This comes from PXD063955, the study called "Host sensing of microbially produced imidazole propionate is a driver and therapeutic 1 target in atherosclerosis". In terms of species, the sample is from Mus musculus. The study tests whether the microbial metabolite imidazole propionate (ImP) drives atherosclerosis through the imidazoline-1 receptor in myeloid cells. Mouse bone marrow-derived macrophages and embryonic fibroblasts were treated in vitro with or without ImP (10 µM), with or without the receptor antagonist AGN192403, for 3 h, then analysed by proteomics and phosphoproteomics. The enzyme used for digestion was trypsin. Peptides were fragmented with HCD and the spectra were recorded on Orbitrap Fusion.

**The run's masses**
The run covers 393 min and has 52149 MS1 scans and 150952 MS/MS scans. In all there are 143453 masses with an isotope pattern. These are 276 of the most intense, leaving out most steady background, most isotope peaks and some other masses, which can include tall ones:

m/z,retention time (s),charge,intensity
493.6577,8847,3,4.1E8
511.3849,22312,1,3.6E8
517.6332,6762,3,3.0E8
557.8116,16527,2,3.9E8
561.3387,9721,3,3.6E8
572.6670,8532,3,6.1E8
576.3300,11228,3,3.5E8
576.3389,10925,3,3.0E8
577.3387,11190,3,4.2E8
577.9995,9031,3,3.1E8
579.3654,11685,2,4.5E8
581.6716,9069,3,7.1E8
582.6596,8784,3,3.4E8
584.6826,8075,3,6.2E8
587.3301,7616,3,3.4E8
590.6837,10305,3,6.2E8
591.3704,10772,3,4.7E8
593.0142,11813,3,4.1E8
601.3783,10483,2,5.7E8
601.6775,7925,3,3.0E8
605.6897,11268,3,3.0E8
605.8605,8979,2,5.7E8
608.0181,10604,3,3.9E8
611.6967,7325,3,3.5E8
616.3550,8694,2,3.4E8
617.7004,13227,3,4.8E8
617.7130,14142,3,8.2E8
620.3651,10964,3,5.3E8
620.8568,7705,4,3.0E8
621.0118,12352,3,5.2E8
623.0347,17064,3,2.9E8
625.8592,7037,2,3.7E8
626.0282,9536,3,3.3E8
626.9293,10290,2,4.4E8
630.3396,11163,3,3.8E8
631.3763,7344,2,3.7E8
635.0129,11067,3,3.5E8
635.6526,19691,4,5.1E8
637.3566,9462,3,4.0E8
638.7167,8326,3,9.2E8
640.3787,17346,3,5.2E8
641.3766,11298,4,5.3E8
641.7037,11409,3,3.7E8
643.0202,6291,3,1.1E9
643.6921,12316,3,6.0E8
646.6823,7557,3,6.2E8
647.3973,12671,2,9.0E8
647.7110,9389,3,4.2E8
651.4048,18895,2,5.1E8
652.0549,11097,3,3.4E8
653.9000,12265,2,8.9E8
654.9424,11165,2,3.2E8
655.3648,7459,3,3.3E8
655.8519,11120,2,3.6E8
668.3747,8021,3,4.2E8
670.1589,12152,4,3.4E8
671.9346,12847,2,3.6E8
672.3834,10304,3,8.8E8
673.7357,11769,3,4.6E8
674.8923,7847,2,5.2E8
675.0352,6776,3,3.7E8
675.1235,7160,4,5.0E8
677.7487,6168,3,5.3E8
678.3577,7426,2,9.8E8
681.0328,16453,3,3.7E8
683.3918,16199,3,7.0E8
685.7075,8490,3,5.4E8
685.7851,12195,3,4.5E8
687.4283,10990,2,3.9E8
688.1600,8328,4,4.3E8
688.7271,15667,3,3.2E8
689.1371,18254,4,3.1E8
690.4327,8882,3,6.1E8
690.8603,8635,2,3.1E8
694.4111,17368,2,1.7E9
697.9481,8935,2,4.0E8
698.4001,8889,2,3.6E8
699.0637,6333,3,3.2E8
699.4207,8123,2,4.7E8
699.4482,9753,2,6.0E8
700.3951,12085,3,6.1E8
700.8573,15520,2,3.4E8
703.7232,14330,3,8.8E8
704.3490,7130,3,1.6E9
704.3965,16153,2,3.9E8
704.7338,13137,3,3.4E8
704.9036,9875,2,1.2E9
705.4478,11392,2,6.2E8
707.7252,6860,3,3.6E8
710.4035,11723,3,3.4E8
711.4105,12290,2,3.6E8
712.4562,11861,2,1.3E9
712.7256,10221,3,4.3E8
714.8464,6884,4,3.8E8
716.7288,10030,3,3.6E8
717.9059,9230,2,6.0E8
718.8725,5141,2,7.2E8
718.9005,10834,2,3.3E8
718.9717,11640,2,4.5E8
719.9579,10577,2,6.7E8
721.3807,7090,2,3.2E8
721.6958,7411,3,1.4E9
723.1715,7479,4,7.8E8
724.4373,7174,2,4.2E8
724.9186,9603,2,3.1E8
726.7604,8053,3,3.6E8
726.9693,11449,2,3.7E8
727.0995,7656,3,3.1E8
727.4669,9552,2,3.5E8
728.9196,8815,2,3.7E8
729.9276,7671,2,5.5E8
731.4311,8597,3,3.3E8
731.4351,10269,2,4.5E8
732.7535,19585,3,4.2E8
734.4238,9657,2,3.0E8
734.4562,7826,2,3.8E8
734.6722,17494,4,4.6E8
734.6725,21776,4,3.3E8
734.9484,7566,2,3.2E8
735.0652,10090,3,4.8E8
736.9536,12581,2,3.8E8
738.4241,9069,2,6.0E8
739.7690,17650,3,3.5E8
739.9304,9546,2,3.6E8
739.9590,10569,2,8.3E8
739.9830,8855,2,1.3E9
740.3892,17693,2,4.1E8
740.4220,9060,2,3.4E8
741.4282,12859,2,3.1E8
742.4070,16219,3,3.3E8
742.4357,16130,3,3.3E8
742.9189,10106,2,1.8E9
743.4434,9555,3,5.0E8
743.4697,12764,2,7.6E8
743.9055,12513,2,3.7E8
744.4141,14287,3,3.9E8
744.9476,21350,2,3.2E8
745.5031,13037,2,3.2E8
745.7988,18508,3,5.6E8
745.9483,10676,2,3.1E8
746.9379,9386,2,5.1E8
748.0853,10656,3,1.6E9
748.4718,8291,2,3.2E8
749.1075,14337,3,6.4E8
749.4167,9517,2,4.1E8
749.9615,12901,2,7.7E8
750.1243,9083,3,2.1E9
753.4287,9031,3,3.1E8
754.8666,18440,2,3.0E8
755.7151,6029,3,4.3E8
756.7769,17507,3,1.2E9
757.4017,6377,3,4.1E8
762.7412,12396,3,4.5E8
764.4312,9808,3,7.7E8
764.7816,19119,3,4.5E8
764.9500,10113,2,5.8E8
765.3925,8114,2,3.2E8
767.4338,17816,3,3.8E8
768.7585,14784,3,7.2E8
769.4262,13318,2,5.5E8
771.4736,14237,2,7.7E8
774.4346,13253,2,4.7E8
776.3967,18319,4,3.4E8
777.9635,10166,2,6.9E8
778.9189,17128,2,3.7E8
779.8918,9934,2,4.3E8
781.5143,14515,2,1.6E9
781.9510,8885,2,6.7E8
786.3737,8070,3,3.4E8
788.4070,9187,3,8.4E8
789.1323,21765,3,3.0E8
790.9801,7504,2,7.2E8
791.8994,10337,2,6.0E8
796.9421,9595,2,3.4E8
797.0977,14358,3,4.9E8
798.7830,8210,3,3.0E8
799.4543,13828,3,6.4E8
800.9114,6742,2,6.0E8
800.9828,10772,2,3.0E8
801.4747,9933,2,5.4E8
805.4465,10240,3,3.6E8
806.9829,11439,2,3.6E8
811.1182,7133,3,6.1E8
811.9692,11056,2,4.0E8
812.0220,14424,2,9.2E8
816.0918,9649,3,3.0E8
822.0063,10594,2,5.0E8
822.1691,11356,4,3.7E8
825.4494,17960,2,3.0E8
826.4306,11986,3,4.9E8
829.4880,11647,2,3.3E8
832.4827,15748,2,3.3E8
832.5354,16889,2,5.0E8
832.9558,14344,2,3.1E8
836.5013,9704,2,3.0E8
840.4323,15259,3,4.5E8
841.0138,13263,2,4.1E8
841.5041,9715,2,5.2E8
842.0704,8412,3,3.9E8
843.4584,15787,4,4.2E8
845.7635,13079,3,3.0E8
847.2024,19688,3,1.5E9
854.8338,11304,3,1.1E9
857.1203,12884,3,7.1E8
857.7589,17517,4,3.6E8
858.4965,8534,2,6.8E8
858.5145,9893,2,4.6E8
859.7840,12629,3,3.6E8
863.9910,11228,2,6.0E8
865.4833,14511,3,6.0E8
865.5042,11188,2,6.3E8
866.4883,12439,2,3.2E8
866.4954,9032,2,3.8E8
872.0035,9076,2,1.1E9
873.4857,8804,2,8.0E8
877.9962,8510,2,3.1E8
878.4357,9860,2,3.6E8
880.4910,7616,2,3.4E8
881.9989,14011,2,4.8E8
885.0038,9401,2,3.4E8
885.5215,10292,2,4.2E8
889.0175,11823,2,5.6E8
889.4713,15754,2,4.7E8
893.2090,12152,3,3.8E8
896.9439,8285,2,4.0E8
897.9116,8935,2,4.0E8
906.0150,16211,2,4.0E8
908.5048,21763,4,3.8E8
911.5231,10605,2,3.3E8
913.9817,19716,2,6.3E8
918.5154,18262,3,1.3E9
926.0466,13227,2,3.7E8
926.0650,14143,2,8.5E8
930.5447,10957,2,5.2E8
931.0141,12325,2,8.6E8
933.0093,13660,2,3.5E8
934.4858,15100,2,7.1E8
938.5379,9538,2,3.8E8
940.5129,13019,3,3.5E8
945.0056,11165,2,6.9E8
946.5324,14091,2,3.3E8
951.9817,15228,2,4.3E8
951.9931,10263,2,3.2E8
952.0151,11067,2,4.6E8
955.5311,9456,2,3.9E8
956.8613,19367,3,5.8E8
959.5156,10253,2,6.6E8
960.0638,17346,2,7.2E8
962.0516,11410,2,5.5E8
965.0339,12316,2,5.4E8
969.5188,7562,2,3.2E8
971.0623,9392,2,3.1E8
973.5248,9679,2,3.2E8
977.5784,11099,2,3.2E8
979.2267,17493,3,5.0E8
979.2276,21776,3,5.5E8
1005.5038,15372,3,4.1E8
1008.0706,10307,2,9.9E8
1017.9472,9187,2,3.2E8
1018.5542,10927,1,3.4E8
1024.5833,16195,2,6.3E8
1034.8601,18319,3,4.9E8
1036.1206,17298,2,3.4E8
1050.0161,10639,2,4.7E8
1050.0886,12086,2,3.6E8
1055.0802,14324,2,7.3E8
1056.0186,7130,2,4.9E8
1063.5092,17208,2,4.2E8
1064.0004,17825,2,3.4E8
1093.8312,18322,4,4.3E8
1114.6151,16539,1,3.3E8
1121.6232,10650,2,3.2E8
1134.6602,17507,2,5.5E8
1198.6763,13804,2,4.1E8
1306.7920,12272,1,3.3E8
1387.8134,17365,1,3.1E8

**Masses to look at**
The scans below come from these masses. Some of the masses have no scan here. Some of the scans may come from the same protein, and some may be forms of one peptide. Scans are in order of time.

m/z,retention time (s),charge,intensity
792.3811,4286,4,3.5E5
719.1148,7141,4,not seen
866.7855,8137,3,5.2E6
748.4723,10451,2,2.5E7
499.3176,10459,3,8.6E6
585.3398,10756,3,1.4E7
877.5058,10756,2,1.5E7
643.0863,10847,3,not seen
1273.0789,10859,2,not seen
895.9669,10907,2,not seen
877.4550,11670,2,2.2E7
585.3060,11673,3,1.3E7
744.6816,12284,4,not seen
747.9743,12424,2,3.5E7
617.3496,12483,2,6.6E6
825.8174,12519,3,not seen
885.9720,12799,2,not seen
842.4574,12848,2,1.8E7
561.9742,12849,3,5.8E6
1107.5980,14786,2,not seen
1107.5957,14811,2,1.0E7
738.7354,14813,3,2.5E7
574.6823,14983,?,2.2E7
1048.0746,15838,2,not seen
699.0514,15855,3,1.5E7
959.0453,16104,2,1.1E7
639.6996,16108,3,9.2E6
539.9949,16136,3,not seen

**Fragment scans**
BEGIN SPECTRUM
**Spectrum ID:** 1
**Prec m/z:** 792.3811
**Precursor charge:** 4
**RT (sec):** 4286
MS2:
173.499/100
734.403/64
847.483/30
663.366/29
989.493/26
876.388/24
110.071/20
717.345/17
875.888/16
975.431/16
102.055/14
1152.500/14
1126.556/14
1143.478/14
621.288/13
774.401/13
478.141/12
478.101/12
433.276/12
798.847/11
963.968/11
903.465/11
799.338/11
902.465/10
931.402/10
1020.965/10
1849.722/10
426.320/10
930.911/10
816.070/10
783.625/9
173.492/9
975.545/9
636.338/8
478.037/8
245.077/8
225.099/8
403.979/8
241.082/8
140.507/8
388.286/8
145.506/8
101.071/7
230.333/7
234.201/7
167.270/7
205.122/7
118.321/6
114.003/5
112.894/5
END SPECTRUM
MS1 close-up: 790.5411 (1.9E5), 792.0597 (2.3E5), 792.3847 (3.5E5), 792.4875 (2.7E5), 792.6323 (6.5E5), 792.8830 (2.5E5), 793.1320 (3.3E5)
Peptide: [TMTpro]-QTEALQNQAQHQEDDHSQVEELER
Posterior probability: 0.99
Identified fragments:
774.40 → y(6)
902.47 → y(7)
989.49 → y(8)
1126.56 → y(9)
621.29 → y(10) 2+
875.89 → y(14) 2+
975.43 → y(16) 2+
433.28 → b(1)
663.37 → b(3)
734.40 → b(4)
847.48 → b(5)
975.55 → b(6)
1020.97 → b(15) 2+
798.85 → y(13)-NH3 2+
930.91 → y(15)-H2O 2+
931.40 → y(15)-NH3 2+
225.10 → internal HS
245.08 → internal ED
101.07 → Q immonium
102.06 → E immonium
110.07 → H immonium
876.39 → y(14) 2+ iso1
903.47 → y(7) iso1

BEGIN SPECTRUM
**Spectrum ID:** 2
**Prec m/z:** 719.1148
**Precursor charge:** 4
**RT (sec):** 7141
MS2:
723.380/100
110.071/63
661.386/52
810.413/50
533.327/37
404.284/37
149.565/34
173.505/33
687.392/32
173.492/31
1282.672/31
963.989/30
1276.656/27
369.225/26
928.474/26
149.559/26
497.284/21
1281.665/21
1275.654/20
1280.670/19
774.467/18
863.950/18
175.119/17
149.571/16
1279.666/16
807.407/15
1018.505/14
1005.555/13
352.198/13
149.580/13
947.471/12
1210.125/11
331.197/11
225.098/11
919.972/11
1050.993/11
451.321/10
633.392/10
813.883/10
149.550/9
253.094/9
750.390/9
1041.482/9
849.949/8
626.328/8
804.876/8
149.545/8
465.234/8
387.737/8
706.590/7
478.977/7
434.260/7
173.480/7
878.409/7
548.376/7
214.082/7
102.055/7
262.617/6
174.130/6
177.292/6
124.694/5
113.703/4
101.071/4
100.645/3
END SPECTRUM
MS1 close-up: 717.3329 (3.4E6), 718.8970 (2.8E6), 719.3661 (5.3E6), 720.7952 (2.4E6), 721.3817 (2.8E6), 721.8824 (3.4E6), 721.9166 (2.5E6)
Peptide: [TMTpro]-VEQLSSGLEHDNLEAHSPEQPPR
Posterior probability: 0.99
Identified fragments:
175.12 → y(1)
369.23 → y(3)
497.28 → y(4)
626.33 → y(5)
723.38 → y(6)
810.41 → y(7)
947.47 → y(8)
1018.51 → y(9)
813.88 → y(14) 2+
878.41 → y(15) 2+
404.28 → b(1)
533.33 → b(2)
661.39 → b(3)
774.47 → b(4)
1005.56 → b(7)
750.39 → b(11) 2+
807.41 → b(12) 2+
863.95 → b(13) 2+
928.47 → b(14) 2+
963.99 → b(15) 2+
352.20 → y(3)-NH3
465.23 → y(8)-H2O 2+
804.88 → y(14)-H2O 2+
1041.48 → y(19)-H2O 2+
633.39 → a(3)
225.10 → internal HS
253.09 → internal HD
101.07 → Q immonium
102.06 → E immonium
110.07 → H immonium

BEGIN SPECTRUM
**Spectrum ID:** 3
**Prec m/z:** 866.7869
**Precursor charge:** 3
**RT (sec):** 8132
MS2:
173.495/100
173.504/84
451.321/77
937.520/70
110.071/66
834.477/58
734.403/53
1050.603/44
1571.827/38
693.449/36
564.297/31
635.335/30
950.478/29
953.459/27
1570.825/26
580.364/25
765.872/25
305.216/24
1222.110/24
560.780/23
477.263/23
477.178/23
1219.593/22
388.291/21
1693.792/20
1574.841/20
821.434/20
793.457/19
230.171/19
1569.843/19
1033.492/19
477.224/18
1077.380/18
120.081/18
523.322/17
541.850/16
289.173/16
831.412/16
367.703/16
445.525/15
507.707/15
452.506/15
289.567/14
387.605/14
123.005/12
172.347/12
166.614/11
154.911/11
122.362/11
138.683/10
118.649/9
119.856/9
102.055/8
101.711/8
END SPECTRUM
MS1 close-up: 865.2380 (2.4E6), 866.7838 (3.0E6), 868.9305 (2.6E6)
Peptide: [TMTpro]-GSDAVSETSSVSHIEDLEK[TMTpro]
Posterior probability: 0.99
Identified fragments:
451.32 → y(1)
580.36 → y(2)
693.45 → y(3)
937.52 → y(5)
1050.60 → y(6)
564.30 → b(3)
635.34 → b(4)
734.40 → b(5)
821.43 → b(6)
950.48 → b(7)
953.46 → b(16) 2+
765.87 → b(13)-H2O 2+
102.06 → E immonium
110.07 → H immonium
305.22 → tag ion

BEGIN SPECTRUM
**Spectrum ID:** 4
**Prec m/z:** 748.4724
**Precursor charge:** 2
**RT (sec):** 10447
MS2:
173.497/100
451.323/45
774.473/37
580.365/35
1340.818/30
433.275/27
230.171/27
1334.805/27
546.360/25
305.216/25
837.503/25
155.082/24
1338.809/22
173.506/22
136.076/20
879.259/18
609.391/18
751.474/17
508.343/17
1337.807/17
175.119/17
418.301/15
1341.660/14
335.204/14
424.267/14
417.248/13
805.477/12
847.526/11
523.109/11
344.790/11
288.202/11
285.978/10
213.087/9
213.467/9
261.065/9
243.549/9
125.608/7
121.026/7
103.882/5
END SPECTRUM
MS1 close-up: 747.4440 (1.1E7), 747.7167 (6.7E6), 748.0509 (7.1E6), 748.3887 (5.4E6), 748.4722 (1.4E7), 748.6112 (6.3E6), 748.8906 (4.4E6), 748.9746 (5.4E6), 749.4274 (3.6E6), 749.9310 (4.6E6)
Peptide: [TMTpro]-QLIDITGK[TMTpro]
Posterior probability: 0.99
Identified fragments:
451.32 → y(1)
508.34 → y(2)
609.39 → y(3)
837.50 → y(5)
433.28 → b(1)
546.36 → b(2)
774.47 → b(4)
305.22 → tag ion

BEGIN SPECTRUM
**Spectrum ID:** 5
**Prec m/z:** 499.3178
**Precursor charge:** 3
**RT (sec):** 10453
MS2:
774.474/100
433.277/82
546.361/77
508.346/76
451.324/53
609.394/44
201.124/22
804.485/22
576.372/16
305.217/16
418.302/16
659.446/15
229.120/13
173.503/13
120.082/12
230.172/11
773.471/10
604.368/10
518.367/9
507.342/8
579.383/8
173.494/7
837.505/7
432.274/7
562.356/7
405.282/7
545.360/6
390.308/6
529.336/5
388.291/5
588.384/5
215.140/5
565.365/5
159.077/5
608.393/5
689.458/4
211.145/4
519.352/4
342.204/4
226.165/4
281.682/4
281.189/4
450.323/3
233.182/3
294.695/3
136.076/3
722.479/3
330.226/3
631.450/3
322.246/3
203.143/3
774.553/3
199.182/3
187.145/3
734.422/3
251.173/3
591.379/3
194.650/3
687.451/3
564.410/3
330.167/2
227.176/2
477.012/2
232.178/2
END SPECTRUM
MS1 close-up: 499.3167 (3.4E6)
Same neutral mass as scan 4, at another charge and at about the same time. Shared peaks include scan 4's b(1), b(2), b(4), y(1), y(2), y(3) and y(5).
Peptide: [TMTpro]-QLIDITGK[TMTpro]
Posterior probability: 0.99
Identified fragments:
451.32 → y(1)
226.17 → y(1) 2+
508.35 → y(2)
609.39 → y(3)
722.48 → y(4)
837.51 → y(5)
433.28 → b(1)
546.36 → b(2)
659.45 → b(3)
774.47 → b(4)
591.38 → y(3)-H2O
529.34 → b(2)-NH3
405.28 → a(1)
518.37 → a(2)
631.45 → a(3)
159.08 → internal TG
187.15 → internal IT-CO
199.18 → internal LI-CO
201.12 → internal ID-CO
215.14 → internal IT
227.18 → internal LI
229.12 → internal ID
330.17 → internal DIT
342.20 → internal LID
305.22 → tag ion

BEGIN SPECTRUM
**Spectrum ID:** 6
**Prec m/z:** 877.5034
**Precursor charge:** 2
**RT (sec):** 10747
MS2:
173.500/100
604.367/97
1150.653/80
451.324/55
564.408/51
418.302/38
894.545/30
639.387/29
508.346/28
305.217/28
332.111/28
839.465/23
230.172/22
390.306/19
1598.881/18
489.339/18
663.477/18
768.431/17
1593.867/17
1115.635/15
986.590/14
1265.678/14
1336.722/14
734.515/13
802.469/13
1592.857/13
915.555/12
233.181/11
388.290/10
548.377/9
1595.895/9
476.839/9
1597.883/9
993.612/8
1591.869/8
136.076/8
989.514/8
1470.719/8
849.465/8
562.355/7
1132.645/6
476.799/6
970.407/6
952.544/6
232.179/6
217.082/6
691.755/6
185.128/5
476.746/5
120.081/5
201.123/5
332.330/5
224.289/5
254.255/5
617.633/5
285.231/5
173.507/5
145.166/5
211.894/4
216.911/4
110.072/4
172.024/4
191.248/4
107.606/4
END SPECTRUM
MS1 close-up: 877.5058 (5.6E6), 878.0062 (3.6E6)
Peptide: [TMTpro]-IADPTLAEMGK[TMTpro]
Posterior probability: 0.99
Identified fragments:
451.32 → y(1)
508.35 → y(2)
639.39 → y(3)
768.43 → y(4)
839.47 → y(5)
952.54 → y(6)
1150.65 → y(8)
1265.68 → y(9)
1336.72 → y(10)
418.30 → b(1)
489.34 → b(2)
604.37 → b(3)
802.47 → b(5)
915.56 → b(6)
986.59 → b(7)
1115.64 → b(8)
1132.65 → y(8)-H2O
390.31 → a(1)
185.13 → internal LA
305.22 → tag ion

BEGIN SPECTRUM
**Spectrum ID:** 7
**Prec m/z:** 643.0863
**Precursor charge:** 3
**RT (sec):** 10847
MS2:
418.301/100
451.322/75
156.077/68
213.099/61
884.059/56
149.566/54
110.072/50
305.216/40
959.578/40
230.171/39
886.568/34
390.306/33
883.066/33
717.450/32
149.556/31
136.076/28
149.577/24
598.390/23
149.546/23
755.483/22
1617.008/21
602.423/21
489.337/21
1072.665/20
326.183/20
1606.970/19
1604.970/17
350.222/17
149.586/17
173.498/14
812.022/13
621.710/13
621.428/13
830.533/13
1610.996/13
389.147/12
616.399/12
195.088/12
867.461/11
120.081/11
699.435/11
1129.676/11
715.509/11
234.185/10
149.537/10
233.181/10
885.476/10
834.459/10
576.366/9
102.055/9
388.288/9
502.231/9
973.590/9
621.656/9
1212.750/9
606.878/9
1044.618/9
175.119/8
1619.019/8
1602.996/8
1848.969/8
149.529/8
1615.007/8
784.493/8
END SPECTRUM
Peptide: [TMTpro]-IALLEEAK[TMTpro]K[TMTpro]
Posterior probability: 0.99
Identified fragments:
451.32 → y(1)
1212.75 → y(5)
606.88 → y(5) 2+
755.48 → y(8) 2+
418.30 → b(1)
489.34 → b(2)
602.42 → b(3)
715.51 → b(4)
973.59 → b(6)
390.31 → a(1)
102.06 → E immonium
305.22 → tag ion

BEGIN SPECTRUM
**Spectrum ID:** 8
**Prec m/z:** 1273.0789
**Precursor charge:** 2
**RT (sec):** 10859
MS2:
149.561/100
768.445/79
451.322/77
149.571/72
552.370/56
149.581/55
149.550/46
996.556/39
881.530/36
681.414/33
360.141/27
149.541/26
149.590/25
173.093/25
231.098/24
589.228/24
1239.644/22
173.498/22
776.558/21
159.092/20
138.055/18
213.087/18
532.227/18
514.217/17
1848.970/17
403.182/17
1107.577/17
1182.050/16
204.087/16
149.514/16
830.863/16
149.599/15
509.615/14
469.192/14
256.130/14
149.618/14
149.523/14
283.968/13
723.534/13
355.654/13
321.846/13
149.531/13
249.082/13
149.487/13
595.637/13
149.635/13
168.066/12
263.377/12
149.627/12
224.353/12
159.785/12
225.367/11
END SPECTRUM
Peptide: TATEEWGTEDWNEDLSETK[TMTpro]
Posterior probability: 0.99
Identified fragments:
451.32 → y(1)
552.37 → y(2)
681.41 → y(3)
768.45 → y(4)
881.53 → y(5)
996.56 → y(6)
1239.64 → y(8)
173.09 → b(2)
403.18 → b(4)
532.23 → b(5)
256.13 → b(3)-H2O
514.22 → b(5)-H2O
360.14 → internal TEE
159.09 → W immonium

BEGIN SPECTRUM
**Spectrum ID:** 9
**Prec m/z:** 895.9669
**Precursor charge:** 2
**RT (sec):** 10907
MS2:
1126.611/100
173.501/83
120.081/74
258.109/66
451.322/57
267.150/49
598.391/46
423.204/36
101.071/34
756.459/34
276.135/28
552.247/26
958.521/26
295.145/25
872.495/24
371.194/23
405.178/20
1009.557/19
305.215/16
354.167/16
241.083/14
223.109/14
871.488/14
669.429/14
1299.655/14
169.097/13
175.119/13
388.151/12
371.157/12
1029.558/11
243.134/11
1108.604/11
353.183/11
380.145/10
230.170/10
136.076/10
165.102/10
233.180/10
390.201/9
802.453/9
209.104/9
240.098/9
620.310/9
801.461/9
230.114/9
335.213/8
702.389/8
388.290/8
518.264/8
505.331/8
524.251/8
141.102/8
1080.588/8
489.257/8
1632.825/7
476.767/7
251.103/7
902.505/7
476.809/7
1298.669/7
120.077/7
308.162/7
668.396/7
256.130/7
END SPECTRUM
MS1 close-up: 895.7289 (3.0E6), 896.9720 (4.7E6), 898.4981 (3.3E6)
Peptide: FFQELPASDSAFK[TMTpro]
Posterior probability: 0.99
Identified fragments:
451.32 → y(1)
598.39 → y(2)
669.43 → y(3)
756.46 → y(4)
871.49 → y(5)
958.52 → y(6)
1029.56 → y(7)
1126.61 → y(8)
295.15 → b(2)
423.20 → b(3)
552.25 → b(4)
1108.60 → y(8)-H2O
267.15 → a(2)
524.25 → a(4)
141.10 → internal PA-CO
169.10 → internal PA
230.11 → internal QE-CO
240.10 → internal QE-H2O
243.13 → internal EL
256.13 → internal PAS
258.11 → internal QE
276.14 → internal FQ
353.18 → internal QEL-H2O
371.16 → internal PASD
371.19 → internal QEL
405.18 → internal FQE
518.26 → internal FQEL
101.07 → Q immonium
120.08 → F immonium
305.22 → tag ion

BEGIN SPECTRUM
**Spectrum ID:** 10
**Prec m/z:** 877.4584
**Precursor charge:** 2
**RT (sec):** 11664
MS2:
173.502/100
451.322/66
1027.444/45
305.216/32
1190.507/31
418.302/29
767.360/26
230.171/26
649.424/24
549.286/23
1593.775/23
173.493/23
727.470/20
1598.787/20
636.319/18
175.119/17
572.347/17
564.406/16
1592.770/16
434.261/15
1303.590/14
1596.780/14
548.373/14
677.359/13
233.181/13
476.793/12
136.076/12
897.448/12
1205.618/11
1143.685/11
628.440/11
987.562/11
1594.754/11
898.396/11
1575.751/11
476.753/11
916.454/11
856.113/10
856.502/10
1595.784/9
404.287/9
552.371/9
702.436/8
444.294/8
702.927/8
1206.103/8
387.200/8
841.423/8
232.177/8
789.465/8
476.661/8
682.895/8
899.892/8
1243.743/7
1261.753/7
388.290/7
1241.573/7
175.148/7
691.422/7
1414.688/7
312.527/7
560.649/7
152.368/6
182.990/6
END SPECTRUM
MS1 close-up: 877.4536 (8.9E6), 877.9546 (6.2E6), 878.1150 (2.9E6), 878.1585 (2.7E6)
Peptide: [TMTpro]-EDSMMEYLK[TMTpro]
Posterior probability: 0.99
Identified fragments:
451.32 → y(1)
564.41 → y(2)
727.47 → y(3)
987.56 → y(5)
1205.62 → y(7)
434.26 → b(1)
549.29 → b(2)
636.32 → b(3)
767.36 → b(4)
898.40 → b(5)
1027.44 → b(6)
1190.51 → b(7)
1303.59 → b(8)
136.08 → Y immonium
305.22 → tag ion

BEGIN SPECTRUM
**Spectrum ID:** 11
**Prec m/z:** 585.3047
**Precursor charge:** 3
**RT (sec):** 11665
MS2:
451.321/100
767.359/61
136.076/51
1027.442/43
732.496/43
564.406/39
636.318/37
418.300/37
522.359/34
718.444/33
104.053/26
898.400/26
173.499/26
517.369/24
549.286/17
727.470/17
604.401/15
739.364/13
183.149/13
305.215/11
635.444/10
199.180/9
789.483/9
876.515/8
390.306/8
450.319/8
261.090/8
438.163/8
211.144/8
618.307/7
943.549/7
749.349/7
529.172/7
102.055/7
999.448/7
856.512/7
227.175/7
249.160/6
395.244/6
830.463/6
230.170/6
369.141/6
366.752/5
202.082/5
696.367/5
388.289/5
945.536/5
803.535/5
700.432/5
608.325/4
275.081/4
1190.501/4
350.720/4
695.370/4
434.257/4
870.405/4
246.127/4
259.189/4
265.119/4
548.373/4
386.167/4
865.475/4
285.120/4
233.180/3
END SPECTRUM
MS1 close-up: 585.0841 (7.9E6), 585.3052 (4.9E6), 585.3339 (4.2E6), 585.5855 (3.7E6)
Same neutral mass as scan 10, in a different charge state and at about the same time. Shared peaks include scan 10's b(3), b(4), b(5), b(6), b(7), y(1), y(2) and y(3).
Peptide: [TMTpro]-EDSMMEYLK[TMTpro]
Posterior probability: 0.99
Identified fragments:
451.32 → y(1)
564.41 → y(2)
727.47 → y(3)
856.51 → y(4)
434.26 → b(1)
549.29 → b(2)
636.32 → b(3)
767.36 → b(4)
898.40 → b(5)
1027.44 → b(6)
1190.50 → b(7)
618.31 → b(3)-H2O
749.35 → b(4)-H2O
608.33 → a(3)
739.36 → a(4)
870.41 → a(5)
999.45 → a(6)
261.09 → internal ME
102.06 → E immonium
104.05 → M immonium
136.08 → Y immonium
305.22 → tag ion

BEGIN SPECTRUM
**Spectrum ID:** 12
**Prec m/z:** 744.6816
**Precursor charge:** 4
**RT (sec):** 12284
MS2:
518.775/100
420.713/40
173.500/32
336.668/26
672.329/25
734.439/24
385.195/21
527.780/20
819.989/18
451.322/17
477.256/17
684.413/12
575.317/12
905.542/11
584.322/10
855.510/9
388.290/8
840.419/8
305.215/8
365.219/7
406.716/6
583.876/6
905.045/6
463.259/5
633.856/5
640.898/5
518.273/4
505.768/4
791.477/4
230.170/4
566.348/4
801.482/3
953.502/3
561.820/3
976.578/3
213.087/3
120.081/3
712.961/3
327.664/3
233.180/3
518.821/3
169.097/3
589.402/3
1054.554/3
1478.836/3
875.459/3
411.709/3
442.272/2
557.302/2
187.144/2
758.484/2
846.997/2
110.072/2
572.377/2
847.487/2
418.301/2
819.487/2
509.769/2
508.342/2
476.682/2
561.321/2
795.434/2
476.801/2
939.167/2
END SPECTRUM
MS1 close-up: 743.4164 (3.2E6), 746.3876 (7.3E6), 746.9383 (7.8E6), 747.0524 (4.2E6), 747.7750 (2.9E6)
Peptide: [TMTpro]-HDDPALTLVAGLTSNK[TMTpro]PADK[TMTpro]
Posterior probability: 0.99
Identified fragments:
451.32 → y(1)
566.35 → y(2)
734.44 → y(4)
583.88 → y(5) 2+
640.90 → y(6) 2+
684.41 → y(7) 2+
791.48 → y(9) 2+
819.99 → y(10) 2+
855.51 → y(11) 2+
905.05 → y(12) 2+
442.27 → b(1)
557.30 → b(2)
672.33 → b(3)
336.67 → b(3) 2+
385.20 → b(4) 2+
840.42 → b(5)
420.71 → b(5) 2+
953.50 → b(6)
477.26 → b(6) 2+
1054.55 → b(7)
527.78 → b(7) 2+
584.32 → b(8) 2+
633.86 → b(9) 2+
847.00 → y(11)-NH3 2+
327.66 → b(3)-H2O 2+
411.71 → b(5)-H2O 2+
518.78 → b(7)-H2O 2+
575.32 → b(8)-H2O 2+
169.10 → internal PA
213.09 → internal DP
110.07 → H immonium
305.22 → tag ion
905.54 → y(12) 2+ iso1

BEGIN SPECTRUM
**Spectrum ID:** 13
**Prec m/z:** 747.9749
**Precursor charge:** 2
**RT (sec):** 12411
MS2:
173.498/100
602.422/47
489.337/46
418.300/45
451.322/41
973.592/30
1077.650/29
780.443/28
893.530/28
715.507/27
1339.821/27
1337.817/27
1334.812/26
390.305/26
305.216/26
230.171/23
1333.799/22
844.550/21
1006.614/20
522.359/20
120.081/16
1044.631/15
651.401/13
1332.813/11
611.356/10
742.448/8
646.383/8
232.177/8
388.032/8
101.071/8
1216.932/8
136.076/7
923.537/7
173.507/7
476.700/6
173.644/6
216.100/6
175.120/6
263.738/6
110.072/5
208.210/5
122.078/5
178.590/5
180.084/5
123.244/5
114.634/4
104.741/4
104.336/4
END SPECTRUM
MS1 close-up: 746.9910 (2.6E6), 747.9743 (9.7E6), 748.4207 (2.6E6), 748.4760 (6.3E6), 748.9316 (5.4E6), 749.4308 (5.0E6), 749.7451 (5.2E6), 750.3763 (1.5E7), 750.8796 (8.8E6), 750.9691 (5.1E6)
Compared with scan 7, this peptide measures about 432.30 Da lighter. The peaks in common include that scan's b(1), b(2), b(3), b(4), b(6) and y(1). Shifted by that mass: that scan's y(5) to 780.44 (y(4) here).
Peptide: [TMTpro]-IALLEEAK[TMTpro]
Posterior probability: 0.98
Identified fragments:
451.32 → y(1)
522.36 → y(2)
651.40 → y(3)
780.44 → y(4)
893.53 → y(5)
1006.61 → y(6)
1077.65 → y(7)
418.30 → b(1)
489.34 → b(2)
602.42 → b(3)
715.51 → b(4)
844.55 → b(5)
973.59 → b(6)
1044.63 → b(7)
390.31 → a(1)
305.22 → tag ion

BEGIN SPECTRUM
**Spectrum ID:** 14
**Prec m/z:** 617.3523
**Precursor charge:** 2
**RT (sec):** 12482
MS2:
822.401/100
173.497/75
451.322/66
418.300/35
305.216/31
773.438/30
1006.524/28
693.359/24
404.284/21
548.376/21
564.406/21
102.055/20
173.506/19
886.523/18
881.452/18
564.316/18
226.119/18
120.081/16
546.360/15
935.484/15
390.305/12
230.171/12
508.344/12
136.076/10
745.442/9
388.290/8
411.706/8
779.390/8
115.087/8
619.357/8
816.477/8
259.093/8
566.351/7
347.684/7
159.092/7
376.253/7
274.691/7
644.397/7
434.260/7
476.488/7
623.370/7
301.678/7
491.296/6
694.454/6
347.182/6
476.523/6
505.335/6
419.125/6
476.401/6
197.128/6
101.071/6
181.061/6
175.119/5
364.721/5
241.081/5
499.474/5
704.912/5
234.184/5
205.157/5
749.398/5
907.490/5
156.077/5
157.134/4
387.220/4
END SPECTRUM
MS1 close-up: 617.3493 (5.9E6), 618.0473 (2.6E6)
Peptide: not identified

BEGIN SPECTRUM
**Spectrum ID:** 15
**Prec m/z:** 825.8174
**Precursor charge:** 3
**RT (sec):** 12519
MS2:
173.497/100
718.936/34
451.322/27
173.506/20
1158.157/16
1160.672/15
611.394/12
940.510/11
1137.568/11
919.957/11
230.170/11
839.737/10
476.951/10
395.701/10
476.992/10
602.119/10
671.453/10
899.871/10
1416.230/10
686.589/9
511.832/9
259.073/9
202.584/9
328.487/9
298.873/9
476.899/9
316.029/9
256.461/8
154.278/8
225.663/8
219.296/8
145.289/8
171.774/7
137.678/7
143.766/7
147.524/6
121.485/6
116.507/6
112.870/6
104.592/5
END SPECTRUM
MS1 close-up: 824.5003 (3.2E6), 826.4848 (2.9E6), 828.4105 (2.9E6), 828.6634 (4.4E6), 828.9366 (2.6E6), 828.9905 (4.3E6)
Peptide: unidentified

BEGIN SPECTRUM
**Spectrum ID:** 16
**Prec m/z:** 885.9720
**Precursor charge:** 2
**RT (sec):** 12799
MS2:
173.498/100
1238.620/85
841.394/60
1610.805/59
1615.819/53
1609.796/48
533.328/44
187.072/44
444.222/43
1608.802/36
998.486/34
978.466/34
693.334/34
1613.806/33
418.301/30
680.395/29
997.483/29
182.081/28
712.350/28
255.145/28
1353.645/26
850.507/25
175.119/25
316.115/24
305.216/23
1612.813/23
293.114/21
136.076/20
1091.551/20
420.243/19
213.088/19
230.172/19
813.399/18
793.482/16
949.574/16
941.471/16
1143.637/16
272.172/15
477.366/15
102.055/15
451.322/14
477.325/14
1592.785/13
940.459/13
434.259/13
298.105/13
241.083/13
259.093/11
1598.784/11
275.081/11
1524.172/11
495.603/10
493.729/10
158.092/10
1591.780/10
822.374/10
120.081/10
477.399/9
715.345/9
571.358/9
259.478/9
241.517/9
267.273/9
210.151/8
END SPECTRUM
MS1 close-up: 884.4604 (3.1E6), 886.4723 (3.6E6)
Peptide: [TMTpro]-LDFIGVEGSNYPR
Posterior probability: 0.99
Identified fragments:
175.12 → y(1)
272.17 → y(2)
693.33 → y(6)
822.37 → y(7)
978.47 → y(9)
1091.55 → y(10)
1238.62 → y(11)
1353.65 → y(12)
418.30 → b(1)
533.33 → b(2)
680.40 → b(3)
793.48 → b(4)
850.51 → b(5)
949.57 → b(6)
158.09 → y(1)-NH3
255.15 → y(2)-NH3
102.06 → E immonium
120.08 → F immonium
136.08 → Y immonium
305.22 → tag ion

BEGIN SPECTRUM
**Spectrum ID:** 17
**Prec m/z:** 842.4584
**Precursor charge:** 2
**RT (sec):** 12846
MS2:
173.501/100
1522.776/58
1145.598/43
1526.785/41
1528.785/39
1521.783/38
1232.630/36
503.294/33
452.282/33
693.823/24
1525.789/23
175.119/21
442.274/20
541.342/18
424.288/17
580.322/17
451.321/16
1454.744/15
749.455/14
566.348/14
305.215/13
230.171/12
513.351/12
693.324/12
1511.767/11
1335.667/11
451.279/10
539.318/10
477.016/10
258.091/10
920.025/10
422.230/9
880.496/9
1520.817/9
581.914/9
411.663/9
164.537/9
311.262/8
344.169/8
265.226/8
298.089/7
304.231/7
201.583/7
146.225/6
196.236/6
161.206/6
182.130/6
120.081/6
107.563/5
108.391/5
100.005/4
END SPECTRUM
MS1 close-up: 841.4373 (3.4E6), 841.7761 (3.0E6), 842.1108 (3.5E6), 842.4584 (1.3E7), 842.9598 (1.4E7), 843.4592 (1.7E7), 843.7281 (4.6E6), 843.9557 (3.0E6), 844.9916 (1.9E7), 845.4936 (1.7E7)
Peptide: [TMTpro]-FSPLMTAEGLGTR
Posterior probability: 0.99
Identified fragments:
175.12 → y(1)
503.29 → y(5)
1145.60 → y(11)
1232.63 → y(12)
452.28 → b(1)
539.32 → b(2)
749.46 → b(4)
880.50 → b(5)
424.29 → a(1)
120.08 → F immonium
305.22 → tag ion

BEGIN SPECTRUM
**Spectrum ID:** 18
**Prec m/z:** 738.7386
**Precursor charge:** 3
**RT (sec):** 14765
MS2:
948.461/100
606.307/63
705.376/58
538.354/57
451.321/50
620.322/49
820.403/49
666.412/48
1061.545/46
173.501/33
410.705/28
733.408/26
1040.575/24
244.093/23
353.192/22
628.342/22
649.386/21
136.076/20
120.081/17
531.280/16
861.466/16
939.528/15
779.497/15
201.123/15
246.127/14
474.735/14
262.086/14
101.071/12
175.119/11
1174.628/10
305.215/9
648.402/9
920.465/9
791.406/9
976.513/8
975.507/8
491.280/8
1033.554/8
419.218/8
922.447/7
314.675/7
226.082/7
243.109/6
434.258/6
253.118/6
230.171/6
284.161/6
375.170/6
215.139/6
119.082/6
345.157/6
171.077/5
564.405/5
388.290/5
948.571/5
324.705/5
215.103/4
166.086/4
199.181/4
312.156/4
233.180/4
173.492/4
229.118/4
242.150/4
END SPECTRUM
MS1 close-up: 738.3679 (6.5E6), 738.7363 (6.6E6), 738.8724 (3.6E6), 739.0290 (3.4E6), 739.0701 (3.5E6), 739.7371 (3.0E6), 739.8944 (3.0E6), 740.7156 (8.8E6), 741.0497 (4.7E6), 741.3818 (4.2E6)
Peptide: [TMTpro]-GEDVDQLITC[Carbamidomethyl]IQSK[TMTpro]
Posterior probability: 0.99
Identified fragments:
451.32 → y(1)
538.35 → y(2)
666.41 → y(3)
779.50 → y(4)
939.53 → y(5)
1040.58 → y(6)
491.28 → b(2)
606.31 → b(3)
705.38 → b(4)
820.40 → b(5)
948.46 → b(6)
1061.55 → b(7)
1174.63 → b(8)
648.40 → y(3)-H2O
649.39 → y(3)-NH3
324.71 → y(3)-H2O 2+
920.47 → a(6)
1033.55 → a(7)
215.10 → internal DV
215.14 → internal IT
242.15 → internal QL
244.09 → internal DQ
262.09 → internal TC[Carbamidomethyl]
375.17 → internal ITC[Carbamidomethyl]
101.07 → Q immonium
305.22 → tag ion

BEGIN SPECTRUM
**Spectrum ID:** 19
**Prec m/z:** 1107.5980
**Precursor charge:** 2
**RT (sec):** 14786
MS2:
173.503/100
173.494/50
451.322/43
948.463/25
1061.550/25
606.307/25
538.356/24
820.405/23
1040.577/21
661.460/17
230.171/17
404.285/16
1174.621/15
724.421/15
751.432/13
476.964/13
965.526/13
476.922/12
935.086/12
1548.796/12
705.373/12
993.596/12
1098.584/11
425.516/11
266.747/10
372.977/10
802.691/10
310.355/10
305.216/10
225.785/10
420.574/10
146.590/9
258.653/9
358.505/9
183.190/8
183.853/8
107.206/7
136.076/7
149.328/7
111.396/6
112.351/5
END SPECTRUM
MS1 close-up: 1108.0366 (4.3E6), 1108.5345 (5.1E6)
Same neutral mass as scan 18, at another charge and at about the same time. The peaks in common include that scan's b(4), b(5), b(6), b(7), b(8), y(1), y(2) and y(6).
Peptide: [TMTpro]-GEDVDQLITC[Carbamidomethyl]IQSK[TMTpro]
Posterior probability: 0.99
Identified fragments:
451.32 → y(1)
538.36 → y(2)
1040.58 → y(6)
606.31 → b(3)
705.37 → b(4)
820.41 → b(5)
948.46 → b(6)
1061.55 → b(7)
1174.62 → b(8)
1548.80 → b(11)
305.22 → tag ion

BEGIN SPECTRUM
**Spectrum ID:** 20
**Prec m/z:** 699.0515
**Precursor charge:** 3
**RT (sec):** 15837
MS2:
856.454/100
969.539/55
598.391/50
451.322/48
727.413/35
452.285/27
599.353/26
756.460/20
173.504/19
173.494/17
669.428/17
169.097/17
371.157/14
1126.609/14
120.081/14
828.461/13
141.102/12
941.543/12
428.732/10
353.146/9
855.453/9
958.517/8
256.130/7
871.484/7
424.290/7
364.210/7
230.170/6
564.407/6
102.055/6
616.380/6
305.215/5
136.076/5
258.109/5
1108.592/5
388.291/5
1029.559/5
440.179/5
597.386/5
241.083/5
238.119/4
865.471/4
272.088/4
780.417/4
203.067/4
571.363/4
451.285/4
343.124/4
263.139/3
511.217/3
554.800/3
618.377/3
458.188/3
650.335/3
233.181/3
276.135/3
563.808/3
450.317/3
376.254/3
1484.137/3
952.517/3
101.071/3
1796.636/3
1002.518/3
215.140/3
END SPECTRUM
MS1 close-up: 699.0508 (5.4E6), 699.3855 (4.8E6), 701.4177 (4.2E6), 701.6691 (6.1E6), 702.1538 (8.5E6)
Compared with scan 9, this peptide measures about 304.21 Da heavier. Shared peaks include scan 9's y(1), y(2), y(3), y(4), y(5), y(6), y(7) and y(8). Shifted by that mass: that scan's b(2) to 599.35, b(3) to 727.41, b(4) to 856.45.
Peptide: [TMTpro]-FFQELPASDSAFK[TMTpro]
Posterior probability: 0.99
Identified fragments:
451.32 → y(1)
598.39 → y(2)
669.43 → y(3)
756.46 → y(4)
871.48 → y(5)
958.52 → y(6)
1029.56 → y(7)
1126.61 → y(8)
563.81 → y(8) 2+
452.29 → b(1)
599.35 → b(2)
727.41 → b(3)
856.45 → b(4)
969.54 → b(5)
1108.59 → y(8)-H2O
554.80 → y(8)-H2O 2+
952.52 → b(5)-NH3
424.29 → a(1)
571.36 → a(2)
828.46 → a(4)
941.54 → a(5)
141.10 → internal PA-CO
169.10 → internal PA
203.07 → internal SD
238.12 → internal PAS-H2O
256.13 → internal PAS
258.11 → internal QE
276.14 → internal FQ
371.16 → internal PASD
458.19 → internal PASDS
101.07 → Q immonium
102.06 → E immonium
120.08 → F immonium
305.22 → tag ion

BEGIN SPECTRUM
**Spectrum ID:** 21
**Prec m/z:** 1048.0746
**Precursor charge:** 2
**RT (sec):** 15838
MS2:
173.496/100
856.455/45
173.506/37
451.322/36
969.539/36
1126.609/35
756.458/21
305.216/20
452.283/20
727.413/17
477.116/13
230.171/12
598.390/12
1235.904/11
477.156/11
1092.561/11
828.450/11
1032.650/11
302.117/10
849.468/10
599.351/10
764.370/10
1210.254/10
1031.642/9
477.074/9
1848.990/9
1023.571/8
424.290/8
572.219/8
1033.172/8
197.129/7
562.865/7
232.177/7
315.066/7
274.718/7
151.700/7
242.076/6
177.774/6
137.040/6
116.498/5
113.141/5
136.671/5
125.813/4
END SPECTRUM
The same neutral mass as scan 20, at another charge and at about the same time. The peaks in common include that scan's b(2), b(3), b(4), b(5), y(1), y(2), y(4) and y(8).
Peptide: [TMTpro]-FFQELPASDSAFK[TMTpro]
Posterior probability: 0.99
Identified fragments:
451.32 → y(1)
598.39 → y(2)
756.46 → y(4)
1126.61 → y(8)
452.28 → b(1)
599.35 → b(2)
727.41 → b(3)
856.46 → b(4)
969.54 → b(5)
424.29 → a(1)
305.22 → tag ion

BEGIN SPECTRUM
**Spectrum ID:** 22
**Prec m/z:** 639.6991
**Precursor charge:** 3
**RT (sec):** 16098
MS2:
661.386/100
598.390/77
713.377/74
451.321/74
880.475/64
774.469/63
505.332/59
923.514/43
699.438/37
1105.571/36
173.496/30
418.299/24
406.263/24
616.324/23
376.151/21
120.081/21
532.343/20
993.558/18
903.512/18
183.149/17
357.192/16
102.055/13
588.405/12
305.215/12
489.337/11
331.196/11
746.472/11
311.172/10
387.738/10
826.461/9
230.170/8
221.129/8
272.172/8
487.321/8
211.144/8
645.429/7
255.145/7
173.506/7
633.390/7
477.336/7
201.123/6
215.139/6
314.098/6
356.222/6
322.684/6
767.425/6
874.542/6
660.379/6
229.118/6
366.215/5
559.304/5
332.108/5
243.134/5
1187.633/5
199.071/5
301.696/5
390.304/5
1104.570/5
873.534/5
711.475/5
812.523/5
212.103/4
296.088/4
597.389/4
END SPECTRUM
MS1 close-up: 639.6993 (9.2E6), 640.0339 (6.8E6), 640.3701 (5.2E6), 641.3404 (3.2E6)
Peptide: [TMTpro]-LNELESDLTFK[TMTpro]
Posterior probability: 0.99
Identified fragments:
451.32 → y(1)
598.39 → y(2)
699.44 → y(3)
812.52 → y(4)
418.30 → b(1)
532.34 → b(2)
661.39 → b(3)
774.47 → b(4)
903.51 → b(5)
1105.57 → b(7)
390.30 → a(1)
633.39 → a(3)
746.47 → a(4)
201.12 → internal DL-CO
215.14 → internal LT
229.12 → internal DL
243.13 → internal EL
314.10 → internal ESD-H2O
332.11 → internal ESD
102.06 → E immonium
120.08 → F immonium
305.22 → tag ion

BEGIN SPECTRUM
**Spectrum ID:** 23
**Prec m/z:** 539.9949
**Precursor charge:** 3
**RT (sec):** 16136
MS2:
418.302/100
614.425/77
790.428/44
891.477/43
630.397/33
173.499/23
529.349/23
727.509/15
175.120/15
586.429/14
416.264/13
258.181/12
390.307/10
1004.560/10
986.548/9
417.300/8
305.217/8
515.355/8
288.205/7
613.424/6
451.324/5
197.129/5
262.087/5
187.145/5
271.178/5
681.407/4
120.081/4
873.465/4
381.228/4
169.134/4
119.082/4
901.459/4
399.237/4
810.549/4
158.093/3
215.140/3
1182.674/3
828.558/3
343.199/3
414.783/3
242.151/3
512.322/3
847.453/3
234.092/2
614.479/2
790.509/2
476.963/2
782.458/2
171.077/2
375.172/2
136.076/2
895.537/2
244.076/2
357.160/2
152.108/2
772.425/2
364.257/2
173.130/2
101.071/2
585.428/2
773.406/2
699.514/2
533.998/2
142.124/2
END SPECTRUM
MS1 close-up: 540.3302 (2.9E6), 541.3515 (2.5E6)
Peptide: [TMTpro]-LPVLTC[Carbamidomethyl]TLQLR
Posterior probability: 0.99
Identified fragments:
175.12 → y(1)
288.21 → y(2)
416.26 → y(3)
529.35 → y(4)
630.40 → y(5)
790.43 → y(6)
891.48 → y(7)
1004.56 → y(8)
418.30 → b(1)
515.36 → b(2)
614.43 → b(3)
727.51 → b(4)
828.56 → b(5)
158.09 → y(1)-NH3
271.18 → y(2)-NH3
399.24 → y(3)-NH3
512.32 → y(4)-NH3
772.43 → y(6)-H2O
773.41 → y(6)-NH3
873.47 → y(7)-H2O
986.55 → y(8)-H2O
1182.67 → y(10)-H2O
810.55 → b(5)-H2O
390.31 → a(1)
586.43 → a(3)
699.51 → a(4)
534.00 → precursor-H2O 3+
169.13 → internal PV-CO
187.15 → internal LT-CO
197.13 → internal PV
215.14 → internal LT
234.09 → internal TC[Carbamidomethyl]-CO
242.15 → internal LQ
244.08 → internal TC[Carbamidomethyl]-H2O
262.09 → internal TC[Carbamidomethyl]
343.20 → internal TLQ
357.16 → internal LTC[Carbamidomethyl]-H2O
375.17 → internal LTC[Carbamidomethyl]
101.07 → Q immonium
305.22 → tag ion

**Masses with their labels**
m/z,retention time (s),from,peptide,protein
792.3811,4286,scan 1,[TMTpro]-QTEALQNQAQHQEDDHSQVEELER,Pdxdc1
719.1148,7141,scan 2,[TMTpro]-VEQLSSGLEHDNLEAHSPEQPPR,Pdxdc1
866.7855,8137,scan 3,[TMTpro]-GSDAVSETSSVSHIEDLEK[TMTpro],Pdxdc1
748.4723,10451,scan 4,[TMTpro]-QLIDITGK[TMTpro],Ubap2l
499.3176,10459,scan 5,[TMTpro]-QLIDITGK[TMTpro],Ubap2l
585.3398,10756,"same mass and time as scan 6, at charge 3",[TMTpro]-IADPTLAEMGK[TMTpro],Pdxdc1
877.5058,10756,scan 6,[TMTpro]-IADPTLAEMGK[TMTpro],Pdxdc1
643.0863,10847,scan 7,[TMTpro]-IALLEEAK[TMTpro]K[TMTpro],Rdx
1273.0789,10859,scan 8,TATEEWGTEDWNEDLSETK[TMTpro],Ubap2l
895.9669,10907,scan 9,FFQELPASDSAFK[TMTpro],Pdxdc1
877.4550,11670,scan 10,[TMTpro]-EDSMMEYLK[TMTpro],Rdx
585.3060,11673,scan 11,[TMTpro]-EDSMMEYLK[TMTpro],Rdx
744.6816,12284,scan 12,[TMTpro]-HDDPALTLVAGLTSNK[TMTpro]PADK[TMTpro],Pdxdc1
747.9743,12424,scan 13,[TMTpro]-IALLEEAK[TMTpro],Rdx (or a close relative)
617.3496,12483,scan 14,unknown,-
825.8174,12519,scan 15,unknown,-
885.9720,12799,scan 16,[TMTpro]-LDFIGVEGSNYPR,Ubap2l
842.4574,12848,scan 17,[TMTpro]-FSPLMTAEGLGTR,Pdxdc1
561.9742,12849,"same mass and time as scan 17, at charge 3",[TMTpro]-FSPLMTAEGLGTR,Pdxdc1
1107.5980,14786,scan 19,[TMTpro]-GEDVDQLITC[Carbamidomethyl]IQSK[TMTpro],Pdxdc1
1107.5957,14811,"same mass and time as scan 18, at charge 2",[TMTpro]-GEDVDQLITC[Carbamidomethyl]IQSK[TMTpro],Pdxdc1
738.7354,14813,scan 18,[TMTpro]-GEDVDQLITC[Carbamidomethyl]IQSK[TMTpro],Pdxdc1
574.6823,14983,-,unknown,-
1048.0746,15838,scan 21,[TMTpro]-FFQELPASDSAFK[TMTpro],Pdxdc1
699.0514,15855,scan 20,[TMTpro]-FFQELPASDSAFK[TMTpro],Pdxdc1
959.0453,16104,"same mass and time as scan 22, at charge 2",[TMTpro]-LNELESDLTFK[TMTpro],Pdxdc1
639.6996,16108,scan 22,[TMTpro]-LNELESDLTFK[TMTpro],Pdxdc1
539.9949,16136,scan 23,[TMTpro]-LPVLTC[Carbamidomethyl]TLQLR,Pdxdc1

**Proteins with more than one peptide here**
- Scans 1, 2, 3, 6, 9, 12, 17, 18, 19, 20, 21, 22 and 23: 10 peptides of Pyridoxal-dependent decarboxylase domain-containing protein 1 (Pdxdc1, Q99K01). These scans cover residues 8-18, 316-335, 394-406, 459-496, 552-562, 713-754 and 762-785 of its 787 residues.
- Scans 4, 5, 8 and 16: 3 peptides of Ubiquitin-associated protein 2-like (Ubap2l, Q80X50). These scans cover residues 56-63, 236-248 and 259-277 of its 1107 residues.
- Scans 7, 10, 11 and 13: 3 peptides of Radixin (Rdx, P26043). These scans cover residues 185-193 and 428-436 of its 583 residues. 1 of the peptides could also come from a close relative.